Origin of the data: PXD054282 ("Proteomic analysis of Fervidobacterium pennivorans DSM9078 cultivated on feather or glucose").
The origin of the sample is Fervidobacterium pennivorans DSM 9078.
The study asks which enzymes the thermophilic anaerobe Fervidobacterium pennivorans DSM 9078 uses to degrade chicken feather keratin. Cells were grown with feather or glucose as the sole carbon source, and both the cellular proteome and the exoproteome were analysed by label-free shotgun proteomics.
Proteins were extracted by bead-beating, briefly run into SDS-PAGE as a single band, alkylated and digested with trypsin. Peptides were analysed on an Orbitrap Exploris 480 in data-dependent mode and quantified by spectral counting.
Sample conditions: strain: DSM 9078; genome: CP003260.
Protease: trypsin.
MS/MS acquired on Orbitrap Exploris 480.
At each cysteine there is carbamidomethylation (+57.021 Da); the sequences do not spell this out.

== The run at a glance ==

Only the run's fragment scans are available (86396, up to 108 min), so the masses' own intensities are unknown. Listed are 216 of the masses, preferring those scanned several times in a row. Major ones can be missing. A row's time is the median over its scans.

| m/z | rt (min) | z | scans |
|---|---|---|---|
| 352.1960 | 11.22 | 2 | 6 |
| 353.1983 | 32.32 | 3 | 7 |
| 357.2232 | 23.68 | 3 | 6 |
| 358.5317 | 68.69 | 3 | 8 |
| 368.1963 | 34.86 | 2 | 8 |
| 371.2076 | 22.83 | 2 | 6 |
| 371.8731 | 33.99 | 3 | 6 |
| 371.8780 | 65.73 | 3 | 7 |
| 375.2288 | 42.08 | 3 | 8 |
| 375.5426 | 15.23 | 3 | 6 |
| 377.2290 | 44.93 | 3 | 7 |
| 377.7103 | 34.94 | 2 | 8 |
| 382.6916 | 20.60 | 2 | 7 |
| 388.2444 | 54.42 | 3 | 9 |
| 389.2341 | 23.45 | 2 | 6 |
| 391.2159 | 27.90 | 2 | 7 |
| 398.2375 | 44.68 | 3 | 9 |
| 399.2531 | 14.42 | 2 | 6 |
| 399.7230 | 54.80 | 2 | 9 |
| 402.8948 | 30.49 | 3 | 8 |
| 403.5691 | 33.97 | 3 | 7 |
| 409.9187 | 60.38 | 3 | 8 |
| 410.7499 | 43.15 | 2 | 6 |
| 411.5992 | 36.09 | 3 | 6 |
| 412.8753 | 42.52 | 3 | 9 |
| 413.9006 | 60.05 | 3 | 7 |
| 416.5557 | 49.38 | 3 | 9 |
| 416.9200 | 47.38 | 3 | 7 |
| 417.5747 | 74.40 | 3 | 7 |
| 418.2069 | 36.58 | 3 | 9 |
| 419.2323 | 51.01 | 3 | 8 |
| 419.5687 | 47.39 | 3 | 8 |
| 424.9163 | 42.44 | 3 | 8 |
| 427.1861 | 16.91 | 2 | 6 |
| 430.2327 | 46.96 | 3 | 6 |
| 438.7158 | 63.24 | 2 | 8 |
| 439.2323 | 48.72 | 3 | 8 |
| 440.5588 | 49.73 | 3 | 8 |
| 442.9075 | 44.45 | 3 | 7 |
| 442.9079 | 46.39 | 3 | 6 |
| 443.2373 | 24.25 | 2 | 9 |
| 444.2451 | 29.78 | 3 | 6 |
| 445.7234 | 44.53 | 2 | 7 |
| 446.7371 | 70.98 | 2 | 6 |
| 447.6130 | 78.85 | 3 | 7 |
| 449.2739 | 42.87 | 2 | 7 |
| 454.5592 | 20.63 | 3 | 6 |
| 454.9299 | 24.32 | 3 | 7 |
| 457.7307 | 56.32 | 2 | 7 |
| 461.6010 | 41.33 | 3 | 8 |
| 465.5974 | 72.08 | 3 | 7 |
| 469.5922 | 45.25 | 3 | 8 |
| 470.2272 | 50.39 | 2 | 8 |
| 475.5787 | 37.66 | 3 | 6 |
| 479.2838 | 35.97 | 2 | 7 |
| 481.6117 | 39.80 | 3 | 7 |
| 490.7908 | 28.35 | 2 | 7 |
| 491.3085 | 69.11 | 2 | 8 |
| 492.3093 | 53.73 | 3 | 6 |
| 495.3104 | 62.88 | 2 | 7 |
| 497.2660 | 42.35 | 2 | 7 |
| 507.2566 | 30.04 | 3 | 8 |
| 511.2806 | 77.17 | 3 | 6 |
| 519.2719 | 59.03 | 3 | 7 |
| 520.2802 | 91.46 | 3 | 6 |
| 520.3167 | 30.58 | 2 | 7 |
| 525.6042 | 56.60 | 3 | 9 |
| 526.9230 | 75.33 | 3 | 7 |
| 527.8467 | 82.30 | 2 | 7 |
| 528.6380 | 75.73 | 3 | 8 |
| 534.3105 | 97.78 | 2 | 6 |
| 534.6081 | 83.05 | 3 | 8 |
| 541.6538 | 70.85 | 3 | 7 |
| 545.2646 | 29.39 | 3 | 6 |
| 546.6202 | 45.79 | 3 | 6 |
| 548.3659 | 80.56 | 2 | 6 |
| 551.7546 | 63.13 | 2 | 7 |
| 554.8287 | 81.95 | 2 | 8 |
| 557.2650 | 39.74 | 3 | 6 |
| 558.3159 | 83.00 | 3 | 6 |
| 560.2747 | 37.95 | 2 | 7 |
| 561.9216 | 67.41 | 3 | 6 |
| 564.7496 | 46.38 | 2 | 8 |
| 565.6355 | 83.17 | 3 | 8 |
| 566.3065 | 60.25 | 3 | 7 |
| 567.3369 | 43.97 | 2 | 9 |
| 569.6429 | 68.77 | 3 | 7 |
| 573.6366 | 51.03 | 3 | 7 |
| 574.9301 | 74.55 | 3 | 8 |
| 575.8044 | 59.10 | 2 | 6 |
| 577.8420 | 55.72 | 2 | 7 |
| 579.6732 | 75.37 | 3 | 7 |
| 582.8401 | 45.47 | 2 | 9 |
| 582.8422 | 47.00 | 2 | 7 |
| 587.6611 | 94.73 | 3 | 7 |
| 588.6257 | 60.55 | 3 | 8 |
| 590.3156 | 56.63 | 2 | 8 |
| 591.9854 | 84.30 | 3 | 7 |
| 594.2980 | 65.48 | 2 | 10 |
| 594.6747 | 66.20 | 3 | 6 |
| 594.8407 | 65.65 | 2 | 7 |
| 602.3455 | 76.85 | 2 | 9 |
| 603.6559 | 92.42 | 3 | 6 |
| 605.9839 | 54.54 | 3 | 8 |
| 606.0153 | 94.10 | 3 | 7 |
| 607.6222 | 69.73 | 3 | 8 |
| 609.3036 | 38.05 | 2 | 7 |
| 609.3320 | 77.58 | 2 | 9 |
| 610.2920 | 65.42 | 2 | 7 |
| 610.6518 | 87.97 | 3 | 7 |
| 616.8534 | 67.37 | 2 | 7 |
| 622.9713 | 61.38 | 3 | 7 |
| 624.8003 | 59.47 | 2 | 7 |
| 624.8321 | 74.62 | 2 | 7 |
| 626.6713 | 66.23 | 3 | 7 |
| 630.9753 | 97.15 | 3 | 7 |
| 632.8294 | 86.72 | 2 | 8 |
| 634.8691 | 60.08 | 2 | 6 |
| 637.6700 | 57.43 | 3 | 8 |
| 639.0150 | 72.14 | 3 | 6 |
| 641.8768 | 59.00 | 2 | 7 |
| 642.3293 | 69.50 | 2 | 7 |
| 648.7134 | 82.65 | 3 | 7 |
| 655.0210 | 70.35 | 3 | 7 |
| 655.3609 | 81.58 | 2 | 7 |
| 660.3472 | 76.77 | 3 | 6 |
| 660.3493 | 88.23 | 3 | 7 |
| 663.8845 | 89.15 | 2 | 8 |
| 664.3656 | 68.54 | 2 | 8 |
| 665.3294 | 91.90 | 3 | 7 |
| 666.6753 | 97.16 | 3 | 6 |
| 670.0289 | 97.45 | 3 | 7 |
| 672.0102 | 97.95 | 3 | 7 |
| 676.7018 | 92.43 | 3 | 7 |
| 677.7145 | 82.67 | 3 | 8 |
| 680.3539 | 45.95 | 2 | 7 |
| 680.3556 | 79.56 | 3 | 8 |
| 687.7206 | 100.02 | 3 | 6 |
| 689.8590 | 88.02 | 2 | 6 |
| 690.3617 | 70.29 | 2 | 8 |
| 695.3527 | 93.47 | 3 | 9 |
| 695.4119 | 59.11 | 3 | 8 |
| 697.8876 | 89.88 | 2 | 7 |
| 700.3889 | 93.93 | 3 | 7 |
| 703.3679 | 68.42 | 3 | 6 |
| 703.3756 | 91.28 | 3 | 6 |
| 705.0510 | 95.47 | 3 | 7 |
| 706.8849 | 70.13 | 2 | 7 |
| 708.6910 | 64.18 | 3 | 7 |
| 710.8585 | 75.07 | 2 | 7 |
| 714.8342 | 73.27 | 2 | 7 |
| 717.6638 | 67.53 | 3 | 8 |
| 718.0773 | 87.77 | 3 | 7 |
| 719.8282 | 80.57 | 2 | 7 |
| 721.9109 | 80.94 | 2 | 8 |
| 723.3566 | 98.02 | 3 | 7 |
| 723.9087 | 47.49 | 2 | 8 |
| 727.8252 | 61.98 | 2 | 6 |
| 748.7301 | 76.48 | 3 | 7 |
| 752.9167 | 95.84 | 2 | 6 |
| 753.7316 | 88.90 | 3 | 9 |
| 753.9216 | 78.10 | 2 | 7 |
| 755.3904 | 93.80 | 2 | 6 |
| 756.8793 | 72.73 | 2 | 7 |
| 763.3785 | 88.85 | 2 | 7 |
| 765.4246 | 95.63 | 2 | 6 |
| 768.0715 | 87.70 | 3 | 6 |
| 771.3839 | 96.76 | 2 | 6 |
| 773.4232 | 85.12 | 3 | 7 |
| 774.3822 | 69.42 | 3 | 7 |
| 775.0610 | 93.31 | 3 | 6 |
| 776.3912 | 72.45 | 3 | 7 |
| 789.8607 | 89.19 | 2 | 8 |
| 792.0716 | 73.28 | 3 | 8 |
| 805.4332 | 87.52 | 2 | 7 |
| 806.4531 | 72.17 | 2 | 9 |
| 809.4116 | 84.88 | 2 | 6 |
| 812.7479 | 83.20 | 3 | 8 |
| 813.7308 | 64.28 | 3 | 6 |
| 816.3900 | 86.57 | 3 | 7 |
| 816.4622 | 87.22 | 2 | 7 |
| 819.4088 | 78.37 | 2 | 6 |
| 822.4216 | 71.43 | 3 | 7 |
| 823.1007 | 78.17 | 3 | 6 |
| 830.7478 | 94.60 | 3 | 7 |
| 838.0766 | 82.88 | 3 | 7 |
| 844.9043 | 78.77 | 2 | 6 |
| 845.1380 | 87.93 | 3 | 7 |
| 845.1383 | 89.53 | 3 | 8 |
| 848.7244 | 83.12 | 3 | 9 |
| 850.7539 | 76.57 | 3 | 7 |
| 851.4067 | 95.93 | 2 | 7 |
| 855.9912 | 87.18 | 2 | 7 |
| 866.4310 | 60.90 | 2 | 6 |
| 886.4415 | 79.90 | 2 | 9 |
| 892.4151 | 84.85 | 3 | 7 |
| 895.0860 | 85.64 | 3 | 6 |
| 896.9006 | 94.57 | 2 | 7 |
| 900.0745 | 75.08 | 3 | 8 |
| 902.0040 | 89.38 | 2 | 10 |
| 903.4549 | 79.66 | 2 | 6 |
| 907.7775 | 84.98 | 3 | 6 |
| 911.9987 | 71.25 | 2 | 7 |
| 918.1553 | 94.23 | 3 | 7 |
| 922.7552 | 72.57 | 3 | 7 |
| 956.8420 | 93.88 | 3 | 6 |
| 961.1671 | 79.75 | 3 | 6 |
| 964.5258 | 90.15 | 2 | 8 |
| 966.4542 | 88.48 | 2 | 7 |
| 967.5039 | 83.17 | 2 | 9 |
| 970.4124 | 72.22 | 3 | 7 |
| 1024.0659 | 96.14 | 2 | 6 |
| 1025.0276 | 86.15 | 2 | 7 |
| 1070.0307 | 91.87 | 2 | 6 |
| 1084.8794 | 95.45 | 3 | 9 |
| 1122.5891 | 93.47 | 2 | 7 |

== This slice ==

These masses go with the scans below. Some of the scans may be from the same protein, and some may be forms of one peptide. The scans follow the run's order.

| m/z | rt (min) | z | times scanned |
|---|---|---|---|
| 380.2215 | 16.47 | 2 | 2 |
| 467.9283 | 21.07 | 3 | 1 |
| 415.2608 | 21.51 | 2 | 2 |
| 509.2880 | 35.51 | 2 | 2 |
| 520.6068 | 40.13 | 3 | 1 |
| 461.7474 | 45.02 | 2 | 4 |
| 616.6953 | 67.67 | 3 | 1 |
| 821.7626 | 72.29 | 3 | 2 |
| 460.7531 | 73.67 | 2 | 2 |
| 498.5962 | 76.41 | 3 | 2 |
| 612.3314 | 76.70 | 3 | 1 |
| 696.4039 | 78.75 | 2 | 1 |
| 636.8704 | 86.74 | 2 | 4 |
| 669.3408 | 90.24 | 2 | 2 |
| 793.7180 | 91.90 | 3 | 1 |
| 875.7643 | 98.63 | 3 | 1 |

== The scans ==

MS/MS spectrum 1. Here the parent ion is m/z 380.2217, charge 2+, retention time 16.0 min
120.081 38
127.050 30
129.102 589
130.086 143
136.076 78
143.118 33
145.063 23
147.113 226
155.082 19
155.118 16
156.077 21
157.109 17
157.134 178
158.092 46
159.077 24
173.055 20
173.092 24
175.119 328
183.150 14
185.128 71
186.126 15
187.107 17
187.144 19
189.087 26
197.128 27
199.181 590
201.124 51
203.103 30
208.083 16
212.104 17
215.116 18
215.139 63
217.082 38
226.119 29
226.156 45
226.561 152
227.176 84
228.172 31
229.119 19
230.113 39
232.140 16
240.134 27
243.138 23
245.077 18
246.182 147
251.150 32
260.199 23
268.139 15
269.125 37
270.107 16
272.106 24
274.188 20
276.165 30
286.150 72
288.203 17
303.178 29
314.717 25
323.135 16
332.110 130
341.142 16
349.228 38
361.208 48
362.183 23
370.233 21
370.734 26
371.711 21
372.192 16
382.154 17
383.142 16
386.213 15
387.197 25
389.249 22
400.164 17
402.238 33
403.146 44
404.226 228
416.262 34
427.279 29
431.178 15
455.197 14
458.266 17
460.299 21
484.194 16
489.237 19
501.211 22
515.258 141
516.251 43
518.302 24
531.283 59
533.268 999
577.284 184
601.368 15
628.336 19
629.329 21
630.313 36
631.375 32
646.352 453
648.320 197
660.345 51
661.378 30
What each peak is: 175.119 is y1, 232.140 is y2, 303.178 is y3, 404.226 is y4, 533.268 is y5, 646.352 is y6, 227.176 is b2, 157.109 is y1-H2O, 158.092 is y1-NH3, 215.116 is y2-NH3, 286.150 is y3-NH3, 386.213 is y4-H2O, 387.197 is y4-NH3, 515.258 is y5-H2O, 628.336 is y6-H2O, 629.329 is y6-NH3, 199.181 is a2, 371.711 is precursor-NH3++, 155.082 is internal TA-H2O, 173.092 is internal TA, 212.104 is internal TAG-H2O, 230.113 is internal TAG
Suggested sequence: ILETAGR
Estimated probability: 75%
Runners-up: IIEGTAR 25%
Source protein: Short-chain dehydrogenase (Ferpe_0485, H9UAT0), if the peptide is right

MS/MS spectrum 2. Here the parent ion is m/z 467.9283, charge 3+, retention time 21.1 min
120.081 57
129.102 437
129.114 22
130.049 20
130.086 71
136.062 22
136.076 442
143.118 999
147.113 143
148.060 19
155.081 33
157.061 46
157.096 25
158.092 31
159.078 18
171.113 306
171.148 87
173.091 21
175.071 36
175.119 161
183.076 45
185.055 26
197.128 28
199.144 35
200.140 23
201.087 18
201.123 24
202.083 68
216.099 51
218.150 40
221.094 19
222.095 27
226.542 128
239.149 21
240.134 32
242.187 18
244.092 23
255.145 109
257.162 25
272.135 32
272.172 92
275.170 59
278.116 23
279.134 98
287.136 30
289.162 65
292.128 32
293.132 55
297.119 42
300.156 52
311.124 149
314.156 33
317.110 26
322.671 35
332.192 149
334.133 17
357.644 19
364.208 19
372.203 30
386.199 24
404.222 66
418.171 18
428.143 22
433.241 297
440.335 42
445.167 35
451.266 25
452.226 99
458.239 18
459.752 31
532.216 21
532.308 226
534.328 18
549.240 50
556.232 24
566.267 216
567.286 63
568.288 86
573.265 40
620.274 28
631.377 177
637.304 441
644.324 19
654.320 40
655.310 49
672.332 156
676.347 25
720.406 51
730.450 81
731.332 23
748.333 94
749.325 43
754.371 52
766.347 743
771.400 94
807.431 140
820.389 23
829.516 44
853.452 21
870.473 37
What each peak is: 147.113 is y1, 218.150 is y2, 275.170 is y3, 332.192 is y4, 433.241 is y5, 532.308 is y6, 631.377 is y7, 730.450 is y8, 829.516 is y9, 202.083 is b2, 317.110 is b3, 445.167 is b4, 573.265 is b5, 287.136 is b5++, 672.332 is b6, 771.400 is b7, 386.199 is b7++, 870.473 is b8, 129.102 is y1-H2O, 130.086 is y1-NH3, 200.140 is y2-H2O, 201.123 is y2-NH3, 257.162 is y3-H2O, 534.328 is y11-H2O++, 185.055 is b2-NH3, 428.143 is b4-NH3, 556.232 is b5-NH3, 654.320 is b6-H2O, 655.310 is b6-NH3, 754.371 is b7-NH3, 853.452 is b8-NH3, 216.099 is internal TGG
Suggested sequence: SNDQKVVVVTGGAK
Estimated probability: 99%
Runners-up: none
Source protein: Short-chain dehydrogenase (Ferpe_0485, H9UAT0)

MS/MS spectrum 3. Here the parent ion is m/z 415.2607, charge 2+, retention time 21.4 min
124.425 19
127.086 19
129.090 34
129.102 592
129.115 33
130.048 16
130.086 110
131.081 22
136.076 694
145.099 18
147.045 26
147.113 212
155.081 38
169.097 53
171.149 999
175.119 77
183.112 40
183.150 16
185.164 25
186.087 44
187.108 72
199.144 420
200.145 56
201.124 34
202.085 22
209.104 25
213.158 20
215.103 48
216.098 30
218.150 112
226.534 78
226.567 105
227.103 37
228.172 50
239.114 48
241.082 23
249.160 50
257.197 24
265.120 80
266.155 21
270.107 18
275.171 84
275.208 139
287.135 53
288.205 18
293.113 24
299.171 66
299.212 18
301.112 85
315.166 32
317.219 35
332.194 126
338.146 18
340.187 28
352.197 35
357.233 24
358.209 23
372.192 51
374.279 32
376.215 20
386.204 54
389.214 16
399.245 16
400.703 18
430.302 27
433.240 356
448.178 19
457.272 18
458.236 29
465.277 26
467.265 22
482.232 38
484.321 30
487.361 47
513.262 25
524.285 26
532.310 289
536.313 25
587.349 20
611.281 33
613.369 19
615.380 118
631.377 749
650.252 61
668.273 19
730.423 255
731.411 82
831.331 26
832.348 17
Compared with scan 2, this peptide measures about 572.26 Da lighter. The peaks in common include that scan's y1, y2, y3, y4, y5, y6 and y7. Moved by the same mass: that scan's b7 to 199.144 (b2 here).
What each peak is: 147.113 is y1, 218.150 is y2, 275.171 is y3, 332.194 is y4, 433.240 is y5, 532.310 is y6, 631.377 is y7, 199.144 is b2, 129.102 is y1-H2O, 130.086 is y1-NH3, 201.124 is y2-NH3, 315.166 is y4-NH3, 613.369 is y7-H2O, 171.149 is a2, 186.087 is internal GGA, 216.098 is internal TGG, 287.135 is internal TGGA, 200.145 is b2 iso1
Suggested sequence: VVVVTGGAK
Estimated probability: 99%
Runners-up: none
Source protein: Short-chain dehydrogenase (Ferpe_0485, H9UAT0)

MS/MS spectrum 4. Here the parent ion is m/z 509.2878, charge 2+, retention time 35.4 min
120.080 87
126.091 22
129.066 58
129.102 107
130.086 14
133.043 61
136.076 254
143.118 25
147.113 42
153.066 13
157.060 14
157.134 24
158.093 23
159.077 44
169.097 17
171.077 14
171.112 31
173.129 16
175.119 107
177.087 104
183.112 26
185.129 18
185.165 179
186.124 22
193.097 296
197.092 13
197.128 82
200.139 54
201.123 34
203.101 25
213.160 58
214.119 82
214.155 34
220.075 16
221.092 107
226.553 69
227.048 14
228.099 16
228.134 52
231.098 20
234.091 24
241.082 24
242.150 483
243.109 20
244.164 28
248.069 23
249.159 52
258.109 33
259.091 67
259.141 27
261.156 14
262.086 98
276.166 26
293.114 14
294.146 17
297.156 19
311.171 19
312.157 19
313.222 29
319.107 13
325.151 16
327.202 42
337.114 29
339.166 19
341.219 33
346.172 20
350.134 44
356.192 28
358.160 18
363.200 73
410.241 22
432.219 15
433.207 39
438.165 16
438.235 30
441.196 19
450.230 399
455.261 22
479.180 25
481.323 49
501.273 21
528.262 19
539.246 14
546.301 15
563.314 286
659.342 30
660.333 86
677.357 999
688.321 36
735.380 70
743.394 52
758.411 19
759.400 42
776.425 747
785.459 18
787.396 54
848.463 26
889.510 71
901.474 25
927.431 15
What each peak is: 175.119 is y1, 276.166 is y2, 363.200 is y3, 450.230 is y4, 563.314 is y5, 677.357 is y6, 776.425 is y7, 889.510 is y8, 129.066 is b2, 242.150 is b3, 341.219 is b4, 455.261 is b5, 158.093 is y1-NH3, 259.141 is y2-NH3, 346.172 is y3-NH3, 432.219 is y4-H2O, 433.207 is y4-NH3, 659.342 is y6-H2O, 660.333 is y6-NH3, 758.411 is y7-H2O, 759.400 is y7-NH3, 438.235 is b5-NH3, 214.155 is a3, 313.222 is a4, 157.134 is internal AI-CO, 173.129 is internal IS-CO, 183.112 is internal IS-H2O, 185.129 is internal AI, 185.165 is internal IV-CO, 186.124 is internal VN-CO, 200.139 is internal NI-CO, 201.123 is internal IS, 213.160 is internal IV, 214.119 is internal VN, 228.134 is internal NI, 327.202 is internal IVN
Suggested sequence: GAIVNISSTR
Estimated probability: 99%
Runners-up: none
Source protein: Short-chain dehydrogenase (Ferpe_0485, H9UAT0)

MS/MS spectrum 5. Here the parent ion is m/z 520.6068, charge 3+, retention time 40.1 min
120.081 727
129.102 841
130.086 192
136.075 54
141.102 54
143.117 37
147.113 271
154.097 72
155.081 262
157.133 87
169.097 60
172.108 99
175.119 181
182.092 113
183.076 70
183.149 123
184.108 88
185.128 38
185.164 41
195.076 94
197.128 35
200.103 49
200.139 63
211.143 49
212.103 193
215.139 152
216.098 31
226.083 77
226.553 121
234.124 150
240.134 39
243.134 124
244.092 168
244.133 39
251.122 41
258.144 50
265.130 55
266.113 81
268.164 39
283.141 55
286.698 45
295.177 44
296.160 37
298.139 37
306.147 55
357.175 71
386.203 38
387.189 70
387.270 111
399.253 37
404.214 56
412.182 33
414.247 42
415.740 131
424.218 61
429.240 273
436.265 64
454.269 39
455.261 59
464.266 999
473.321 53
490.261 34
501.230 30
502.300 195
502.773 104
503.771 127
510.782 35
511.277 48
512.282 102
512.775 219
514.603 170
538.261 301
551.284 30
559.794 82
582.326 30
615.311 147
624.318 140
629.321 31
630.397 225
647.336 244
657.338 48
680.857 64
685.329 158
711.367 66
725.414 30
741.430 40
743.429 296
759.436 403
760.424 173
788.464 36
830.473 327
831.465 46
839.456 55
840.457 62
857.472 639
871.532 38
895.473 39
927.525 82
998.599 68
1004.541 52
What each peak is: 147.113 is y1, 404.214 is y3, 647.336 is y5, 760.424 is y6, 857.472 is y7, 429.240 is y7++, 1004.541 is y8, 502.773 is y8++, 559.794 is y9++, 624.318 is y10++, 680.857 is y11++, 200.103 is b2, 129.102 is y1-H2O, 130.086 is y1-NH3, 258.144 is y2-H2O, 386.203 is y3-H2O, 387.189 is y3-NH3, 501.230 is y4-H2O, 251.122 is y4-H2O++, 629.321 is y5-H2O, 839.456 is y7-H2O, 551.284 is y9-NH3++, 615.311 is y10-H2O++, 182.092 is b2-H2O, 183.076 is b2-NH3, 295.177 is b3-H2O, 296.160 is b3-NH3, 424.218 is b4-H2O, 538.261 is b5-H2O, 685.329 is b6-H2O, 895.473 is b8-H2O, 512.282 is b9-H2O++, 512.775 is b9-NH3++, 172.108 is a2, 514.603 is precursor-H2O+++, 157.133 is internal AL-CO, 183.149 is internal PI-CO, 185.128 is internal AL, 211.143 is internal PI, 215.139 is internal LE-CO, 216.098 is internal EN-CO, 226.083 is internal EN-H2O, 243.134 is internal LE, 244.092 is internal EN, 357.175 is internal LEN, 454.269 is internal PIKD, 582.326 is internal PIKDQ, 711.367 is internal PIKDQE, 120.081 is immonium F
Suggested sequence: QALENFPIKDQEK
Estimated probability: 99%
Runners-up: none
Source protein: Short-chain dehydrogenase (Ferpe_0485, H9UAT0)

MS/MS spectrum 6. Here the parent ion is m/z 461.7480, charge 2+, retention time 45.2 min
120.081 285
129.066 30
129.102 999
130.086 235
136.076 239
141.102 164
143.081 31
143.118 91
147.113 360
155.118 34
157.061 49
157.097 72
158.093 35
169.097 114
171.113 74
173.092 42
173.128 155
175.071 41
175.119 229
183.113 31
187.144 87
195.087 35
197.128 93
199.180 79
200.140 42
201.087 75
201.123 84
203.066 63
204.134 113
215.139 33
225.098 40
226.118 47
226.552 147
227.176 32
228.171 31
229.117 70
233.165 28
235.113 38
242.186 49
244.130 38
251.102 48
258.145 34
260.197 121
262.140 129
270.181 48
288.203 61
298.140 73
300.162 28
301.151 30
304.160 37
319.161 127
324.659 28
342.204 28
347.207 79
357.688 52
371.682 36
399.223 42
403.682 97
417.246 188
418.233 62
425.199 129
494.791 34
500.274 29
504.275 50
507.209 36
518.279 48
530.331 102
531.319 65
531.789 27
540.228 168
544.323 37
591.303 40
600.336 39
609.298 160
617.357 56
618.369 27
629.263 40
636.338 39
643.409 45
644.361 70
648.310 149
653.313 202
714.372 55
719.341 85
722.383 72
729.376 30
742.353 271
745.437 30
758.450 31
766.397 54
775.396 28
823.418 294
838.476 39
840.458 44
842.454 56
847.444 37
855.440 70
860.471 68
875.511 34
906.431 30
What each peak is: 147.113 is y1, 262.140 is y2, 425.199 is y3, 540.228 is y4, 653.313 is y5, 766.397 is y6, 823.418 is y7, 157.097 is b2, 270.181 is b3, 130.086 is y1-NH3, 244.130 is y2-H2O, 129.102 is a2, 242.186 is a3, 342.204 is internal IID, 399.223 is internal GIID, 507.209 is internal IDYD, 136.076 is immonium Y
Suggested sequence: VGIIDYDK
Estimated probability: 99%
Runners-up: none
Source protein: Short-chain dehydrogenase (Ferpe_0485, H9UAT0)

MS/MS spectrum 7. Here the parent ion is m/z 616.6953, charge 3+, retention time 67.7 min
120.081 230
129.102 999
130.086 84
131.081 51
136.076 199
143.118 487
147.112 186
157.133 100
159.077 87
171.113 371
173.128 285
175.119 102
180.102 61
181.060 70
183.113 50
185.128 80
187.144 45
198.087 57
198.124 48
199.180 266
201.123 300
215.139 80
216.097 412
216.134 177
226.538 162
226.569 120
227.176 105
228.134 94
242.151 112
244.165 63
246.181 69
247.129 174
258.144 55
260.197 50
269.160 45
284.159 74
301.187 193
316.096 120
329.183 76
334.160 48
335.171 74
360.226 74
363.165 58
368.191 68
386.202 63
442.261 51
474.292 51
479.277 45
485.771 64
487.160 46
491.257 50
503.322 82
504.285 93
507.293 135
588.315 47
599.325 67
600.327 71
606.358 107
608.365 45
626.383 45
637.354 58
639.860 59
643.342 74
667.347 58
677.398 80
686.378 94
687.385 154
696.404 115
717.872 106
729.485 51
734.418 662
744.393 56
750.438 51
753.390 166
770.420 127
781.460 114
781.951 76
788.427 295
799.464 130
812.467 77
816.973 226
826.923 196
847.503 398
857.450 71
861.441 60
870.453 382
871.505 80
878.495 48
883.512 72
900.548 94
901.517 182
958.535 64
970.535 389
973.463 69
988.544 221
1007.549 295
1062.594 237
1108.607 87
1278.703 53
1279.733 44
What each peak is: 147.112 is y1, 244.165 is y2, 301.187 is y3, 686.378 is y7, 799.464 is y8, 1007.549 is y10, 504.285 is y10++, 1108.607 is y11, 1278.703 is y13, 639.860 is y13++, 696.404 is y14++, 781.460 is y16++, 816.973 is y17++, 216.134 is b2, 129.102 is y1-H2O, 130.086 is y1-NH3, 284.159 is y3-NH3, 242.151 is y5-H2O++, 198.124 is b2-H2O, 269.160 is b3-H2O, 608.365 is b13-H2O++
Suggested sequence: SKAGILGLTHALANSLGPK
Estimated probability: 99%
Runners-up: none
Source protein: Short-chain dehydrogenase (Ferpe_0485, H9UAT0)

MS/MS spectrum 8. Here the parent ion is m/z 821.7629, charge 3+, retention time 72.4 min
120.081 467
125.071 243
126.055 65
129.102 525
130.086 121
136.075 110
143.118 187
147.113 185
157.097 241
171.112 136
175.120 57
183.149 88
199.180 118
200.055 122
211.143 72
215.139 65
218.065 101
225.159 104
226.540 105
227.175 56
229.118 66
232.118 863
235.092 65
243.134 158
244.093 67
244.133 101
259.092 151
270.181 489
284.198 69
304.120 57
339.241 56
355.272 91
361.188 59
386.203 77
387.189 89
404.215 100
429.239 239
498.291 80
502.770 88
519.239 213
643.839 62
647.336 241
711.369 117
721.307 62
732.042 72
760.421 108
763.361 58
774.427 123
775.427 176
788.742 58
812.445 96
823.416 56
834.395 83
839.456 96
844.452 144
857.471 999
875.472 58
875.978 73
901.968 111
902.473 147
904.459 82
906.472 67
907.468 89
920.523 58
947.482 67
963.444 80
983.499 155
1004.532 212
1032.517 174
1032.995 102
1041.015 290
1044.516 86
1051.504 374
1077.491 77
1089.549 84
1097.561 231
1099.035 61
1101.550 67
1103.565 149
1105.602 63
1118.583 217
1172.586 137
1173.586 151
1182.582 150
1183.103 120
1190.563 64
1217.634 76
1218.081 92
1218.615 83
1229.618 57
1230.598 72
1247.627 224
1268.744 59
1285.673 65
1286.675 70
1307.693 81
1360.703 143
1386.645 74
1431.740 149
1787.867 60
Compared with scan 5, this peptide measures about 903.47 Da heavier. Shared peaks include that scan's y1, y3, y5, y6, y7, y7++, y8 and y8++. Moved by the same mass: scan 5's b2 to 1103.565 (b10 here).
What each peak is: 147.113 is y1, 404.215 is y3, 519.239 is y4, 647.336 is y5, 760.421 is y6, 857.471 is y7, 429.239 is y7++, 1004.532 is y8, 502.770 is y8++, 1118.583 is y9, 1247.627 is y10, 1360.703 is y11, 1431.740 is y12, 844.452 is y14++, 901.968 is y15++, 983.499 is y16++, 1041.015 is y17++, 1097.561 is y18++, 732.042 is y18+++, 788.742 is y20+++, 157.097 is b2, 270.181 is b3, 498.291 is b5, 1103.565 is b10, 130.086 is y1-NH3, 386.203 is y3-H2O, 387.189 is y3-NH3, 839.456 is y7-H2O, 1101.550 is y9-NH3, 1229.618 is y10-H2O, 1230.598 is y10-NH3, 129.102 is a2, 143.118 is internal GI-CO, 171.112 is internal GI, 183.149 is internal PI-CO, 199.180 is internal II-CO, 211.143 is internal PI, 215.139 is internal LE-CO, 227.175 is internal II, 229.118 is internal ID, 243.134 is internal LE, 244.093 is internal EN, 284.198 is internal GII, 339.241 is internal PIK, 711.369 is internal PIKDQE, 120.081 is immonium F, 136.075 is immonium Y, 902.473 is y15++ iso1
Suggested sequence: VGIIDYDKQALENFPIKDQEK
Estimated probability: 99%
Runners-up: none
Source protein: Short-chain dehydrogenase (Ferpe_0485, H9UAT0)

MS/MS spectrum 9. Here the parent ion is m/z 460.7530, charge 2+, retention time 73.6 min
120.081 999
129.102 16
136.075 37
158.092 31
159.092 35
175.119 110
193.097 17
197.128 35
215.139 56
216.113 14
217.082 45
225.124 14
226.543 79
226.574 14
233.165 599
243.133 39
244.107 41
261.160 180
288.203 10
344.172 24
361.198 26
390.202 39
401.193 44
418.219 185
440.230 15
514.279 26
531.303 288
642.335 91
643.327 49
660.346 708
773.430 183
What each peak is: 175.119 is y1, 361.198 is y2, 418.219 is y3, 531.303 is y4, 660.346 is y5, 773.430 is y6, 261.160 is b2, 390.202 is b3, 158.092 is y1-NH3, 344.172 is y2-NH3, 401.193 is y3-NH3, 514.279 is y4-NH3, 642.335 is y5-H2O, 233.165 is a2, 215.139 is internal LE-CO, 216.113 is internal GW-CO, 225.124 is internal LE-H2O, 243.133 is internal LE, 244.107 is internal GW, 120.081 is immonium F, 159.092 is immonium W
Suggested sequence: FLEIGWR
Estimated probability: 99%
Runners-up: none
Source protein: Short-chain dehydrogenase (Ferpe_0485, H9UAT0)

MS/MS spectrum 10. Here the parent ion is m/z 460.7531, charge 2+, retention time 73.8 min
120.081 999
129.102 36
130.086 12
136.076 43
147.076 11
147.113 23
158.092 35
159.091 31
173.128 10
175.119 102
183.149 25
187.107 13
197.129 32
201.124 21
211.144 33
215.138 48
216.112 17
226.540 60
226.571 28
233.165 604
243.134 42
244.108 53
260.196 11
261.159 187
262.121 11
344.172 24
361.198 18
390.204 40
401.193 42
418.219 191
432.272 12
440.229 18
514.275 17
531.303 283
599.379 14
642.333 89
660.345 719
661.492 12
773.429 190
Same precursor as scan 9 and at about the same time. The peaks in common include scan 9's b2, b3, y1, y2, y3, y4, y5 and y6.
What each peak is: 175.119 is y1, 361.198 is y2, 418.219 is y3, 531.303 is y4, 660.345 is y5, 773.429 is y6, 261.159 is b2, 390.204 is b3, 158.092 is y1-NH3, 344.172 is y2-NH3, 401.193 is y3-NH3, 514.275 is y4-NH3, 642.333 is y5-H2O, 233.165 is a2, 215.138 is internal LE-CO, 216.112 is internal GW-CO, 243.134 is internal LE, 244.108 is internal GW, 120.081 is immonium F, 159.091 is immonium W
Suggested sequence: FLEIGWR
Estimated probability: 99%
Runners-up: none
Source protein: Short-chain dehydrogenase (Ferpe_0485, H9UAT0)

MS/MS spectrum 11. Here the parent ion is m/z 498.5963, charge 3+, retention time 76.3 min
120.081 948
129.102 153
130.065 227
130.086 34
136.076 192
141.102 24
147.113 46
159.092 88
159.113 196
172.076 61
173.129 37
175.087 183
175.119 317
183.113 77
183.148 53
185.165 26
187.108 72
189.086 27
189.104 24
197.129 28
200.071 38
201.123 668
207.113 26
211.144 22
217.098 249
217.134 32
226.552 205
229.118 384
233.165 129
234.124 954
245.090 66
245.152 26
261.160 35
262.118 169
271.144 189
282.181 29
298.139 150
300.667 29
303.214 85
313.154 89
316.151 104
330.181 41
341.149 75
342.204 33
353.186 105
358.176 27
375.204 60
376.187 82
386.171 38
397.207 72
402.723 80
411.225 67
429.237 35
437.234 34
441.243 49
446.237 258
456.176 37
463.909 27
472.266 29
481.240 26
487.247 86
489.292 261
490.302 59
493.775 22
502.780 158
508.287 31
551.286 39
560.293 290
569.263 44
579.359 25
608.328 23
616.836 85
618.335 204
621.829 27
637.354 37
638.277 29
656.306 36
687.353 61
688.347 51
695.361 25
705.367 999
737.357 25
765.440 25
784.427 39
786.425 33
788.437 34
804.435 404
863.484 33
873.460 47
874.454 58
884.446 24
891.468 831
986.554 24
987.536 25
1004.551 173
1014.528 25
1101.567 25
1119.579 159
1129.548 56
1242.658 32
What each peak is: 175.119 is y1, 303.214 is y2, 489.292 is y3, 245.152 is y3++, 618.335 is y4, 705.367 is y5, 353.186 is y5++, 804.435 is y6, 402.723 is y6++, 891.468 is y7, 446.237 is y7++, 1004.551 is y8, 502.780 is y8++, 1119.579 is y9, 560.293 is y9++, 616.836 is y10++, 262.118 is b2, 375.204 is b3, 472.266 is y3-NH3, 300.667 is y4-H2O++, 687.353 is y5-H2O, 688.347 is y5-NH3, 786.425 is y6-H2O, 873.460 is y7-H2O, 437.234 is y7-H2O++, 493.775 is y8-H2O++, 1101.567 is y9-H2O, 551.286 is y9-H2O++, 608.328 is y10-NH3++, 245.090 is b2-NH3, 358.176 is b3-NH3, 234.124 is a2, 159.113 is internal SV-CO, 173.129 is internal LS-CO, 183.113 is internal LS-H2O, 187.108 is internal SV, 201.123 is internal LS, 229.118 is internal LD, 233.165 is internal FL-CO, 261.160 is internal FL, 298.139 is internal DLS-H2O, 316.151 is internal DLS, 342.204 is internal LDL, 376.187 is internal FLD, 429.237 is internal LDLS, 120.081 is immonium F, 159.092 is immonium W
Suggested sequence: NFLDLSVSEWKR
Estimated probability: 99%
Runners-up: none
Source protein: Short-chain dehydrogenase (Ferpe_0485, H9UAT0)

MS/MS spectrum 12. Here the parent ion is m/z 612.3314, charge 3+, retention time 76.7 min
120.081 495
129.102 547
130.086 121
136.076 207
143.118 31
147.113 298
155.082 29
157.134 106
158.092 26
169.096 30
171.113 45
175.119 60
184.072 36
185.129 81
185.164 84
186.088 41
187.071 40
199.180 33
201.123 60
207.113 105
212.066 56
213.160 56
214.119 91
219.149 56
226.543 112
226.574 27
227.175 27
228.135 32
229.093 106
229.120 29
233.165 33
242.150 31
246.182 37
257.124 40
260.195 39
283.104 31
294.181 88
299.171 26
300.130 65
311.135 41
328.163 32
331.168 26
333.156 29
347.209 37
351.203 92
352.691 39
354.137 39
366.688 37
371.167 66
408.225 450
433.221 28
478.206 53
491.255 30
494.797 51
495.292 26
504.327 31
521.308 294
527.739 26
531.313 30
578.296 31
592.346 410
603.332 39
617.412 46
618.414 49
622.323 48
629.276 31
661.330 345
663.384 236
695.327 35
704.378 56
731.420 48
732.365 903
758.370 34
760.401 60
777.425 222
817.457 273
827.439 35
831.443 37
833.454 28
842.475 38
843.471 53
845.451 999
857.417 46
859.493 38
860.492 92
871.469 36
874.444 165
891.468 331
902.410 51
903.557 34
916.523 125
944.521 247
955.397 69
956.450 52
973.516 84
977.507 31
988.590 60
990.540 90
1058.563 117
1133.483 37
What each peak is: 147.113 is y1, 294.181 is y2, 351.203 is y3, 408.225 is y4, 521.308 is y5, 592.346 is y6, 663.384 is y7, 777.425 is y8, 891.468 is y9, 990.540 is y10, 433.221 is b3, 661.330 is b5, 331.168 is b5++, 732.365 is b6, 366.688 is b6++, 845.451 is b7, 944.521 is b8, 1058.563 is b9, 622.323 is b11++, 129.102 is y1-H2O, 130.086 is y1-NH3, 760.401 is y8-NH3, 874.444 is y9-NH3, 973.516 is y10-NH3, 827.439 is b7-H2O, 578.296 is b10-NH3++, 704.378 is a6, 817.457 is a7, 916.523 is a8, 143.118 is internal IG-CO, 157.134 is internal AI-CO, 158.092 is internal NA-CO, 171.113 is internal IG, 185.129 is internal AI, 185.164 is internal IV-CO, 186.088 is internal NA, 187.071 is internal DA, 201.123 is internal LD-CO, 213.160 is internal IV, 214.119 is internal VN, 228.135 is internal IGG, 229.093 is internal NN, 229.120 is internal LD, 242.150 is internal AIG, 257.124 is internal NAA, 299.171 is internal AIGG, 300.130 is internal NNA, 328.163 is internal VNN, 371.167 is internal NNAA, 120.081 is immonium F
Suggested sequence: FERLDAIVNNAAIGGFK
Estimated probability: 99%
Runners-up: none
Source protein: Short-chain dehydrogenase (Ferpe_0485, H9UAT0)

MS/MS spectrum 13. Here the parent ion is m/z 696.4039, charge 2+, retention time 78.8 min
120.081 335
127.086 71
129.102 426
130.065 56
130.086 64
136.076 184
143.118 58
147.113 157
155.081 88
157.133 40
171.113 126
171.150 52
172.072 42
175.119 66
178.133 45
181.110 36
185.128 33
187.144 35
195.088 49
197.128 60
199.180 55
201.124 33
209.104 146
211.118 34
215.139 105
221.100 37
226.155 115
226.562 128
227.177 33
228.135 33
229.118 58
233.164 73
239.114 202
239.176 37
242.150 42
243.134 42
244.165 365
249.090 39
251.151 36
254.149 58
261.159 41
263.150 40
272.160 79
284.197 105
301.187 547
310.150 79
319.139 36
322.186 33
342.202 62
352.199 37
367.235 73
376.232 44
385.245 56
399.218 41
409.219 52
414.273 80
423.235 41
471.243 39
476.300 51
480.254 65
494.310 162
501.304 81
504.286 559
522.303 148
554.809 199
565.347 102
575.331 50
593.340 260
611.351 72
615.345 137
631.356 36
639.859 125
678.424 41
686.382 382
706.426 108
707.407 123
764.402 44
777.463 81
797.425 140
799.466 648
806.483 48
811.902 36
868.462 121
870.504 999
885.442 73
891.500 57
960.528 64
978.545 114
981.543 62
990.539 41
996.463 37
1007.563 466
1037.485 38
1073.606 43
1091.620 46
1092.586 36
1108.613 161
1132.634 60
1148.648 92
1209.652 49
Relative to scan 7, this peptide measures about 456.27 Da lighter. The peaks in common include that scan's y2, y3, y7, y8, y10, y10++, y11 and y13++.
What each peak is: 147.113 is y1, 244.165 is y2, 301.187 is y3, 414.273 is y4, 501.304 is y5, 615.345 is y6, 686.382 is y7, 799.466 is y8, 870.504 is y9, 1007.563 is y10, 504.286 is y10++, 1108.613 is y11, 554.809 is y11++, 611.351 is y12++, 639.859 is y13++, 171.113 is b2, 284.197 is b3, 385.245 is b4, 522.303 is b5, 593.340 is b6, 706.426 is b7, 777.463 is b8, 891.500 is b9, 978.545 is b10, 1091.620 is b11, 1148.648 is b12, 129.102 is y1-H2O, 130.086 is y1-NH3, 226.155 is y2-H2O, 990.539 is y10-NH3, 367.235 is b4-H2O, 575.331 is b6-H2O, 960.528 is b10-H2O, 1073.606 is b11-H2O, 143.118 is a2, 494.310 is a5, 565.347 is a6, 127.086 is internal GP-CO, 155.081 is internal GP, 157.133 is internal AL-CO, 181.110 is internal HA-CO, 185.128 is internal AL, 187.144 is internal LT-CO, 197.128 is internal LT-H2O, 201.124 is internal SL, 209.104 is internal HA, 211.118 is internal TH-CO, 215.139 is internal LT, 239.114 is internal TH, 254.149 is internal GLT-H2O, 272.160 is internal GLT, 310.150 is internal THA, 322.186 is internal HAL, 352.199 is internal LTH, 409.219 is internal GLTH, 423.235 is internal LTHA
Suggested sequence: LGLTHALANSLGPK
Estimated probability: 99%
Runners-up: none
Source protein: Short-chain dehydrogenase (Ferpe_0485, H9UAT0)

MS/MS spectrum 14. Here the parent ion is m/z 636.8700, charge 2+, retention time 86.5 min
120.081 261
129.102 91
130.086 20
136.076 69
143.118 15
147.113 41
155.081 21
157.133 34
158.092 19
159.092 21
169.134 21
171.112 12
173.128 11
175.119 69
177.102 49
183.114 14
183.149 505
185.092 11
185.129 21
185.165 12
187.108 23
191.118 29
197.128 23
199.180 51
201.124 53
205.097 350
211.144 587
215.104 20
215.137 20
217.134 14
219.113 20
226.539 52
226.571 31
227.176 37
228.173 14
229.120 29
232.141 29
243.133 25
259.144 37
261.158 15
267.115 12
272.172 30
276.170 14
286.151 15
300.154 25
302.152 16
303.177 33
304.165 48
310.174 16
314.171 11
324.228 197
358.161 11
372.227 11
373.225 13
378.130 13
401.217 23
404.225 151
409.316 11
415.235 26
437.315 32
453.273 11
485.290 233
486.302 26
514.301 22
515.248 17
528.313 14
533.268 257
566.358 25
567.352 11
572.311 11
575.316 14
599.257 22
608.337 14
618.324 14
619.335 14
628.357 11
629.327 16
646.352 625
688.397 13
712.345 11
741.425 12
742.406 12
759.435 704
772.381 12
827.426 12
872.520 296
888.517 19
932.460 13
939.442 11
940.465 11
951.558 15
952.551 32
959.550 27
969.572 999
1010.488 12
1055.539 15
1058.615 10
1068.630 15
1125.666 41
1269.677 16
What each peak is: 175.119 is y1, 232.141 is y2, 303.177 is y3, 404.225 is y4, 533.268 is y5, 646.352 is y6, 759.435 is y7, 872.520 is y8, 969.572 is y9, 485.290 is y9++, 1125.666 is y11, 205.097 is b2, 304.165 is b3, 401.217 is b4, 514.301 is b5, 158.092 is y1-NH3, 629.327 is y6-NH3, 741.425 is y7-H2O, 742.406 is y7-NH3, 951.558 is y9-H2O, 952.551 is b9-H2O, 177.102 is a2, 276.170 is a3, 373.225 is a4, 628.357 is precursor-NH3++, 169.134 is internal VP-CO, 183.149 is internal PL-CO, 197.128 is internal VP, 199.180 is internal LI-CO, 211.144 is internal PL, 215.137 is internal LE-CO, 227.176 is internal LI, 243.133 is internal LE, 324.228 is internal PLI, 437.315 is internal PLIL, 566.358 is internal PLILE, 120.081 is immonium F
Suggested sequence: FGVPLILETAGR
Estimated probability: 99%
Runners-up: none
Source protein: Short-chain dehydrogenase (Ferpe_0485, H9UAT0)

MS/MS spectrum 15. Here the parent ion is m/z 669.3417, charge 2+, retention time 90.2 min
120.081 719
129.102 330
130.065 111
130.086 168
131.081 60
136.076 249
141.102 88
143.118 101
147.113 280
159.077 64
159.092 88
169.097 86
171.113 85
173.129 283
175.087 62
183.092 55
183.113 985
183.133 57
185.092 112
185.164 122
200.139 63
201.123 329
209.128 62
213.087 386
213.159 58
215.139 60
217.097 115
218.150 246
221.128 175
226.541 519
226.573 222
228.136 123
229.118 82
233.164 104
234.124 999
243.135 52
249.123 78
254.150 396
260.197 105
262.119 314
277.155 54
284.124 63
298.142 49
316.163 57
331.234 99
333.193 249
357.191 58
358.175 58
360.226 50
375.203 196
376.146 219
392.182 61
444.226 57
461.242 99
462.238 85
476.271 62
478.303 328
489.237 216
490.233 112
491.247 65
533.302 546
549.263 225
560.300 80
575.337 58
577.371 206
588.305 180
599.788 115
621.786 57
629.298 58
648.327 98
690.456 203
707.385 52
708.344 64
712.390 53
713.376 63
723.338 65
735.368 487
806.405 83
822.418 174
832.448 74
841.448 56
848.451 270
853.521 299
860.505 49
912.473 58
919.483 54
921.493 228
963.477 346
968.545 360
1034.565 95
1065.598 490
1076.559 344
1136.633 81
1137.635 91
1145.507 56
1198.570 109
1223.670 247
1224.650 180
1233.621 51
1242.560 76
Compared with scan 11, this peptide measures about 156.10 Da lighter. The peaks in common include scan 11's b2 and b3. Shifted by that mass: scan 11's y2 to 147.113 (y1 here), y3 to 333.193 (y2 here), y4 to 462.238 (y3 here), y5 to 549.263 (y4 here), y6 to 648.327 (y5 here).
What each peak is: 147.113 is y1, 333.193 is y2, 462.238 is y3, 549.263 is y4, 648.327 is y5, 735.368 is y6, 848.451 is y7, 963.477 is y8, 1076.559 is y9, 262.119 is b2, 375.203 is b3, 490.233 is b4, 129.102 is y1-H2O, 130.086 is y1-NH3, 316.163 is y2-NH3, 444.226 is y3-H2O, 357.191 is b3-H2O, 358.175 is b3-NH3, 234.124 is a2, 120.081 is immonium F, 159.092 is immonium W
Suggested sequence: NFLDLSVSEWK
Estimated probability: 99%
Runners-up: none
Source protein: Short-chain dehydrogenase (Ferpe_0485, H9UAT0)
Likely co-fragmented peptide: ISAPDYLVFIAK, 2+, precursor 668.88. Ions: 201.123 is b2, 218.150 is y2, 331.234 is y3, 478.303 is y4, 577.371 is y5, 690.456 is y6, 853.521 is y7, 968.545 is y8, 1065.598 is y9, 1136.633 is y10, 1223.670 is y11

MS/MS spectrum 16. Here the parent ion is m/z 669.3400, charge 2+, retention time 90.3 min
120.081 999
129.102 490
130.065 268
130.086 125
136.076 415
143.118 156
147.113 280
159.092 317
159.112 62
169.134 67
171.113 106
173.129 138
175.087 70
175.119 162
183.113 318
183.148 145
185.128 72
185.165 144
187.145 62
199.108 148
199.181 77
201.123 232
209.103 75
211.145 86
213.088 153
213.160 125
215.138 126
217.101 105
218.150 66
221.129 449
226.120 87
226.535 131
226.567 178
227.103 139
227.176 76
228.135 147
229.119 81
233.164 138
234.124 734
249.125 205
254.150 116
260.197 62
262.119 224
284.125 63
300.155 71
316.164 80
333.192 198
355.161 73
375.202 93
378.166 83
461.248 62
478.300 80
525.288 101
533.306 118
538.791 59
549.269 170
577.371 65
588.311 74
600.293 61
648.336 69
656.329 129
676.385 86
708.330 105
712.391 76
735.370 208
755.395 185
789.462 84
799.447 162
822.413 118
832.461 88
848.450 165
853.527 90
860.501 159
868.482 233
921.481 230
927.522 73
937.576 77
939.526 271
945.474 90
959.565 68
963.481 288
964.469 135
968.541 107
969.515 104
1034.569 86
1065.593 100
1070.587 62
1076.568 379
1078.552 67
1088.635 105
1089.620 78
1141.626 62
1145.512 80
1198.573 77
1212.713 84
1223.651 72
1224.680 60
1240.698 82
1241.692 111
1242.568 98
The same precursor as scan 15 and at about the same time. Recurring here: that scan's y1, y2, y4, y5, y6, y7, y8 and y9.
What each peak is: 147.113 is y1, 333.192 is y2, 549.269 is y4, 648.336 is y5, 735.370 is y6, 848.450 is y7, 963.481 is y8, 1076.568 is y9, 538.791 is y9++, 262.119 is b2, 375.202 is b3, 129.102 is y1-H2O, 130.086 is y1-NH3, 316.164 is y2-NH3, 945.474 is y8-H2O, 234.124 is a2, 120.081 is immonium F, 159.092 is immonium W
Suggested sequence: NFLDLSVSEWK
Estimated probability: 99%
Runners-up: none
Source protein: Short-chain dehydrogenase (Ferpe_0485, H9UAT0)
Likely co-fragmented peptide: ISAPDYLVFIAK, 2+, precursor 668.88. Ions: 201.123 is b2, 218.150 is y2, 478.300 is y4, 577.371 is y5, 968.541 is y8, 1065.593 is y9

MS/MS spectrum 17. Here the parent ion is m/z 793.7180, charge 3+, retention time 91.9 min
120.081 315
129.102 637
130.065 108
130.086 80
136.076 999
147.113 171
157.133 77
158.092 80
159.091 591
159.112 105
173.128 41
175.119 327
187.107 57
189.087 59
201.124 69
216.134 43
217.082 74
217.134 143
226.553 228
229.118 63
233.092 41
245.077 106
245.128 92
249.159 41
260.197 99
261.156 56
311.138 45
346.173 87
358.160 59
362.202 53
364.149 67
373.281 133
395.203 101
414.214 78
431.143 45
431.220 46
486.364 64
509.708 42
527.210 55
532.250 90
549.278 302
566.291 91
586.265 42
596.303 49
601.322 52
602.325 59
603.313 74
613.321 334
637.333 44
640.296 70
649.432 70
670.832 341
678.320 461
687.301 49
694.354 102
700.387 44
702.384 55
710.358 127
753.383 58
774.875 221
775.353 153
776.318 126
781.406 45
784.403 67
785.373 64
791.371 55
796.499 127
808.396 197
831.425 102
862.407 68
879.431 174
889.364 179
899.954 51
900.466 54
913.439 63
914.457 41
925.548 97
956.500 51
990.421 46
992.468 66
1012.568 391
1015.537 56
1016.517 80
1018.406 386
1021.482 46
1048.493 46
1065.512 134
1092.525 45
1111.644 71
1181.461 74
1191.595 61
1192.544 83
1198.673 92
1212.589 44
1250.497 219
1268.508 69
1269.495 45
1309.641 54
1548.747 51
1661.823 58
What each peak is: 147.113 is y1, 260.197 is y2, 373.281 is y3, 486.364 is y4, 649.432 is y5, 796.499 is y6, 925.548 is y7, 1012.568 is y8, 1111.644 is y9, 1198.673 is y10, 414.214 is b3, 586.265 is b5, 687.301 is b6, 889.364 is b8, 1018.406 is b9, 509.708 is b9++, 1181.461 is b10, 1268.508 is b11, 129.102 is y1-H2O, 130.086 is y1-NH3, 1250.497 is b11-H2O, 249.159 is a2, 990.421 is a9, 364.149 is internal SEF, 527.210 is internal SEFY, 120.081 is immonium F, 136.076 is immonium Y
Suggested sequence: LYHGDTSDEYSVSEFYILLK
Estimated probability: 99%
Runners-up: none
Source protein: Short-chain dehydrogenase (Ferpe_0485, H9UAT0)

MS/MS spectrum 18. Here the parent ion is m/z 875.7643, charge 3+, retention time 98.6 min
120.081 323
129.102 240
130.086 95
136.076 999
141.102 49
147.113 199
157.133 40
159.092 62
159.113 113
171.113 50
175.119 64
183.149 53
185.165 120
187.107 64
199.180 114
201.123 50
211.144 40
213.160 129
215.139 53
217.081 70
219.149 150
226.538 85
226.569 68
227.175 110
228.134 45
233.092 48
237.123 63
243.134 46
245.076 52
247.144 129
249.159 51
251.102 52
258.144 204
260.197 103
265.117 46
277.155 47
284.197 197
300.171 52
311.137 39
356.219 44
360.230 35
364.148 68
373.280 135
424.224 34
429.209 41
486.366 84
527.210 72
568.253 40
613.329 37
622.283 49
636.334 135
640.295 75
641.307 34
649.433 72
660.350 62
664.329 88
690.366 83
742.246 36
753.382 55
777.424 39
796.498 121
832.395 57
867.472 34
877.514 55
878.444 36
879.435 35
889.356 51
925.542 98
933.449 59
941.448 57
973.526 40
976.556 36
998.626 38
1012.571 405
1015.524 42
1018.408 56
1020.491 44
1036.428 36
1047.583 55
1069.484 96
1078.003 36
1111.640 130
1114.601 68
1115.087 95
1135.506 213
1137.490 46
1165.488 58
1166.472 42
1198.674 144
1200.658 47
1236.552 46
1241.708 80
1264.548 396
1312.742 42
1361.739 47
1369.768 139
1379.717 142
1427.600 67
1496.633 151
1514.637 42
Against scan 17, the neutral mass is about 246.14 Da heavier. Shared peaks include scan 17's y3, y4, y5, y6, y7, y8, y9 and y10. Moved by the same mass: that scan's b3 to 660.350 (b5 here), b5 to 832.395 (b7 here), b6 to 933.449 (b8 here), b8 to 1135.506 (b10 here), b9 to 1264.548 (b11 here).
What each peak is: 147.113 is y1, 260.197 is y2, 373.280 is y3, 486.366 is y4, 649.433 is y5, 796.498 is y6, 925.542 is y7, 1012.571 is y8, 1111.640 is y9, 1198.674 is y10, 1361.739 is y11, 247.144 is b2, 360.230 is b3, 660.350 is b5, 832.395 is b7, 933.449 is b8, 1020.491 is b9, 1135.506 is b10, 568.253 is b10++, 1264.548 is b11, 1427.600 is b12, 1514.637 is b13, 129.102 is y1-H2O, 130.086 is y1-NH3, 1496.633 is b13-H2O, 219.149 is a2, 1236.552 is a11, 159.113 is internal SV-CO, 187.107 is internal SV, 199.180 is internal IL-CO, 217.081 is internal DT, 227.175 is internal IL, 233.092 is internal YS-H2O, 245.076 is internal DE, 249.159 is internal LY-CO, 251.102 is internal YS, 277.155 is internal LY, 311.137 is internal FY, 364.148 is internal SEF, 424.224 is internal FLY, 527.210 is internal SEFY, 120.081 is immonium F, 136.076 is immonium Y
Suggested sequence: VFLYHGDTSDEYSVSEFYILLK
Estimated probability: 99%
Runners-up: none
Source protein: Short-chain dehydrogenase (Ferpe_0485, H9UAT0)

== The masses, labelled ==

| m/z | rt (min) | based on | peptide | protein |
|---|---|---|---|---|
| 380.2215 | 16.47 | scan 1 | ILETAGR (uncertain) | Short-chain dehydrogenase (H9UAT0), if the peptide is right |
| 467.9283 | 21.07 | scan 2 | SNDQKVVVVTGGAK | Short-chain dehydrogenase (H9UAT0) |
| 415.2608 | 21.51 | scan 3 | VVVVTGGAK | Short-chain dehydrogenase (H9UAT0) |
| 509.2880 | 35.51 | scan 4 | GAIVNISSTR | Short-chain dehydrogenase (H9UAT0) |
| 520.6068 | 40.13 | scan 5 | QALENFPIKDQEK | Short-chain dehydrogenase (H9UAT0) |
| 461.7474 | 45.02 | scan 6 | VGIIDYDK | Short-chain dehydrogenase (H9UAT0) |
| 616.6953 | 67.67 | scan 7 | SKAGILGLTHALANSLGPK | Short-chain dehydrogenase (H9UAT0) |
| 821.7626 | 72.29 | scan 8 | VGIIDYDKQALENFPIKDQEK | Short-chain dehydrogenase (H9UAT0) |
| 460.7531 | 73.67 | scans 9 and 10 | FLEIGWR | Short-chain dehydrogenase (H9UAT0) |
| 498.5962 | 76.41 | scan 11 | NFLDLSVSEWKR | Short-chain dehydrogenase (H9UAT0) |
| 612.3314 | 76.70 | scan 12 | FERLDAIVNNAAIGGFK | Short-chain dehydrogenase (H9UAT0) |
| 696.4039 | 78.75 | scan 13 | LGLTHALANSLGPK | Short-chain dehydrogenase (H9UAT0) |
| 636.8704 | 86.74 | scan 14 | FGVPLILETAGR | Short-chain dehydrogenase (H9UAT0) |
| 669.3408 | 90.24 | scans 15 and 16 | NFLDLSVSEWK | Short-chain dehydrogenase (H9UAT0) |
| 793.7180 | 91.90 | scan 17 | LYHGDTSDEYSVSEFYILLK | Short-chain dehydrogenase (H9UAT0) |
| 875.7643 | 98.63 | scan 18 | VFLYHGDTSDEYSVSEFYILLK | Short-chain dehydrogenase (H9UAT0) |

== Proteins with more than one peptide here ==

- Scans 2, 3, 4, 5, 6, 7, 8, 9, 10, 11, 12, 13, 14, 15, 16, 17 and 18: 15 peptides of Short-chain dehydrogenase (Ferpe_0485, H9UAT0). These scans cover residues 3-16, 26-75, 78-106, 121-142 and 156-174 of its 245 residues. Scan 1 may belong here too.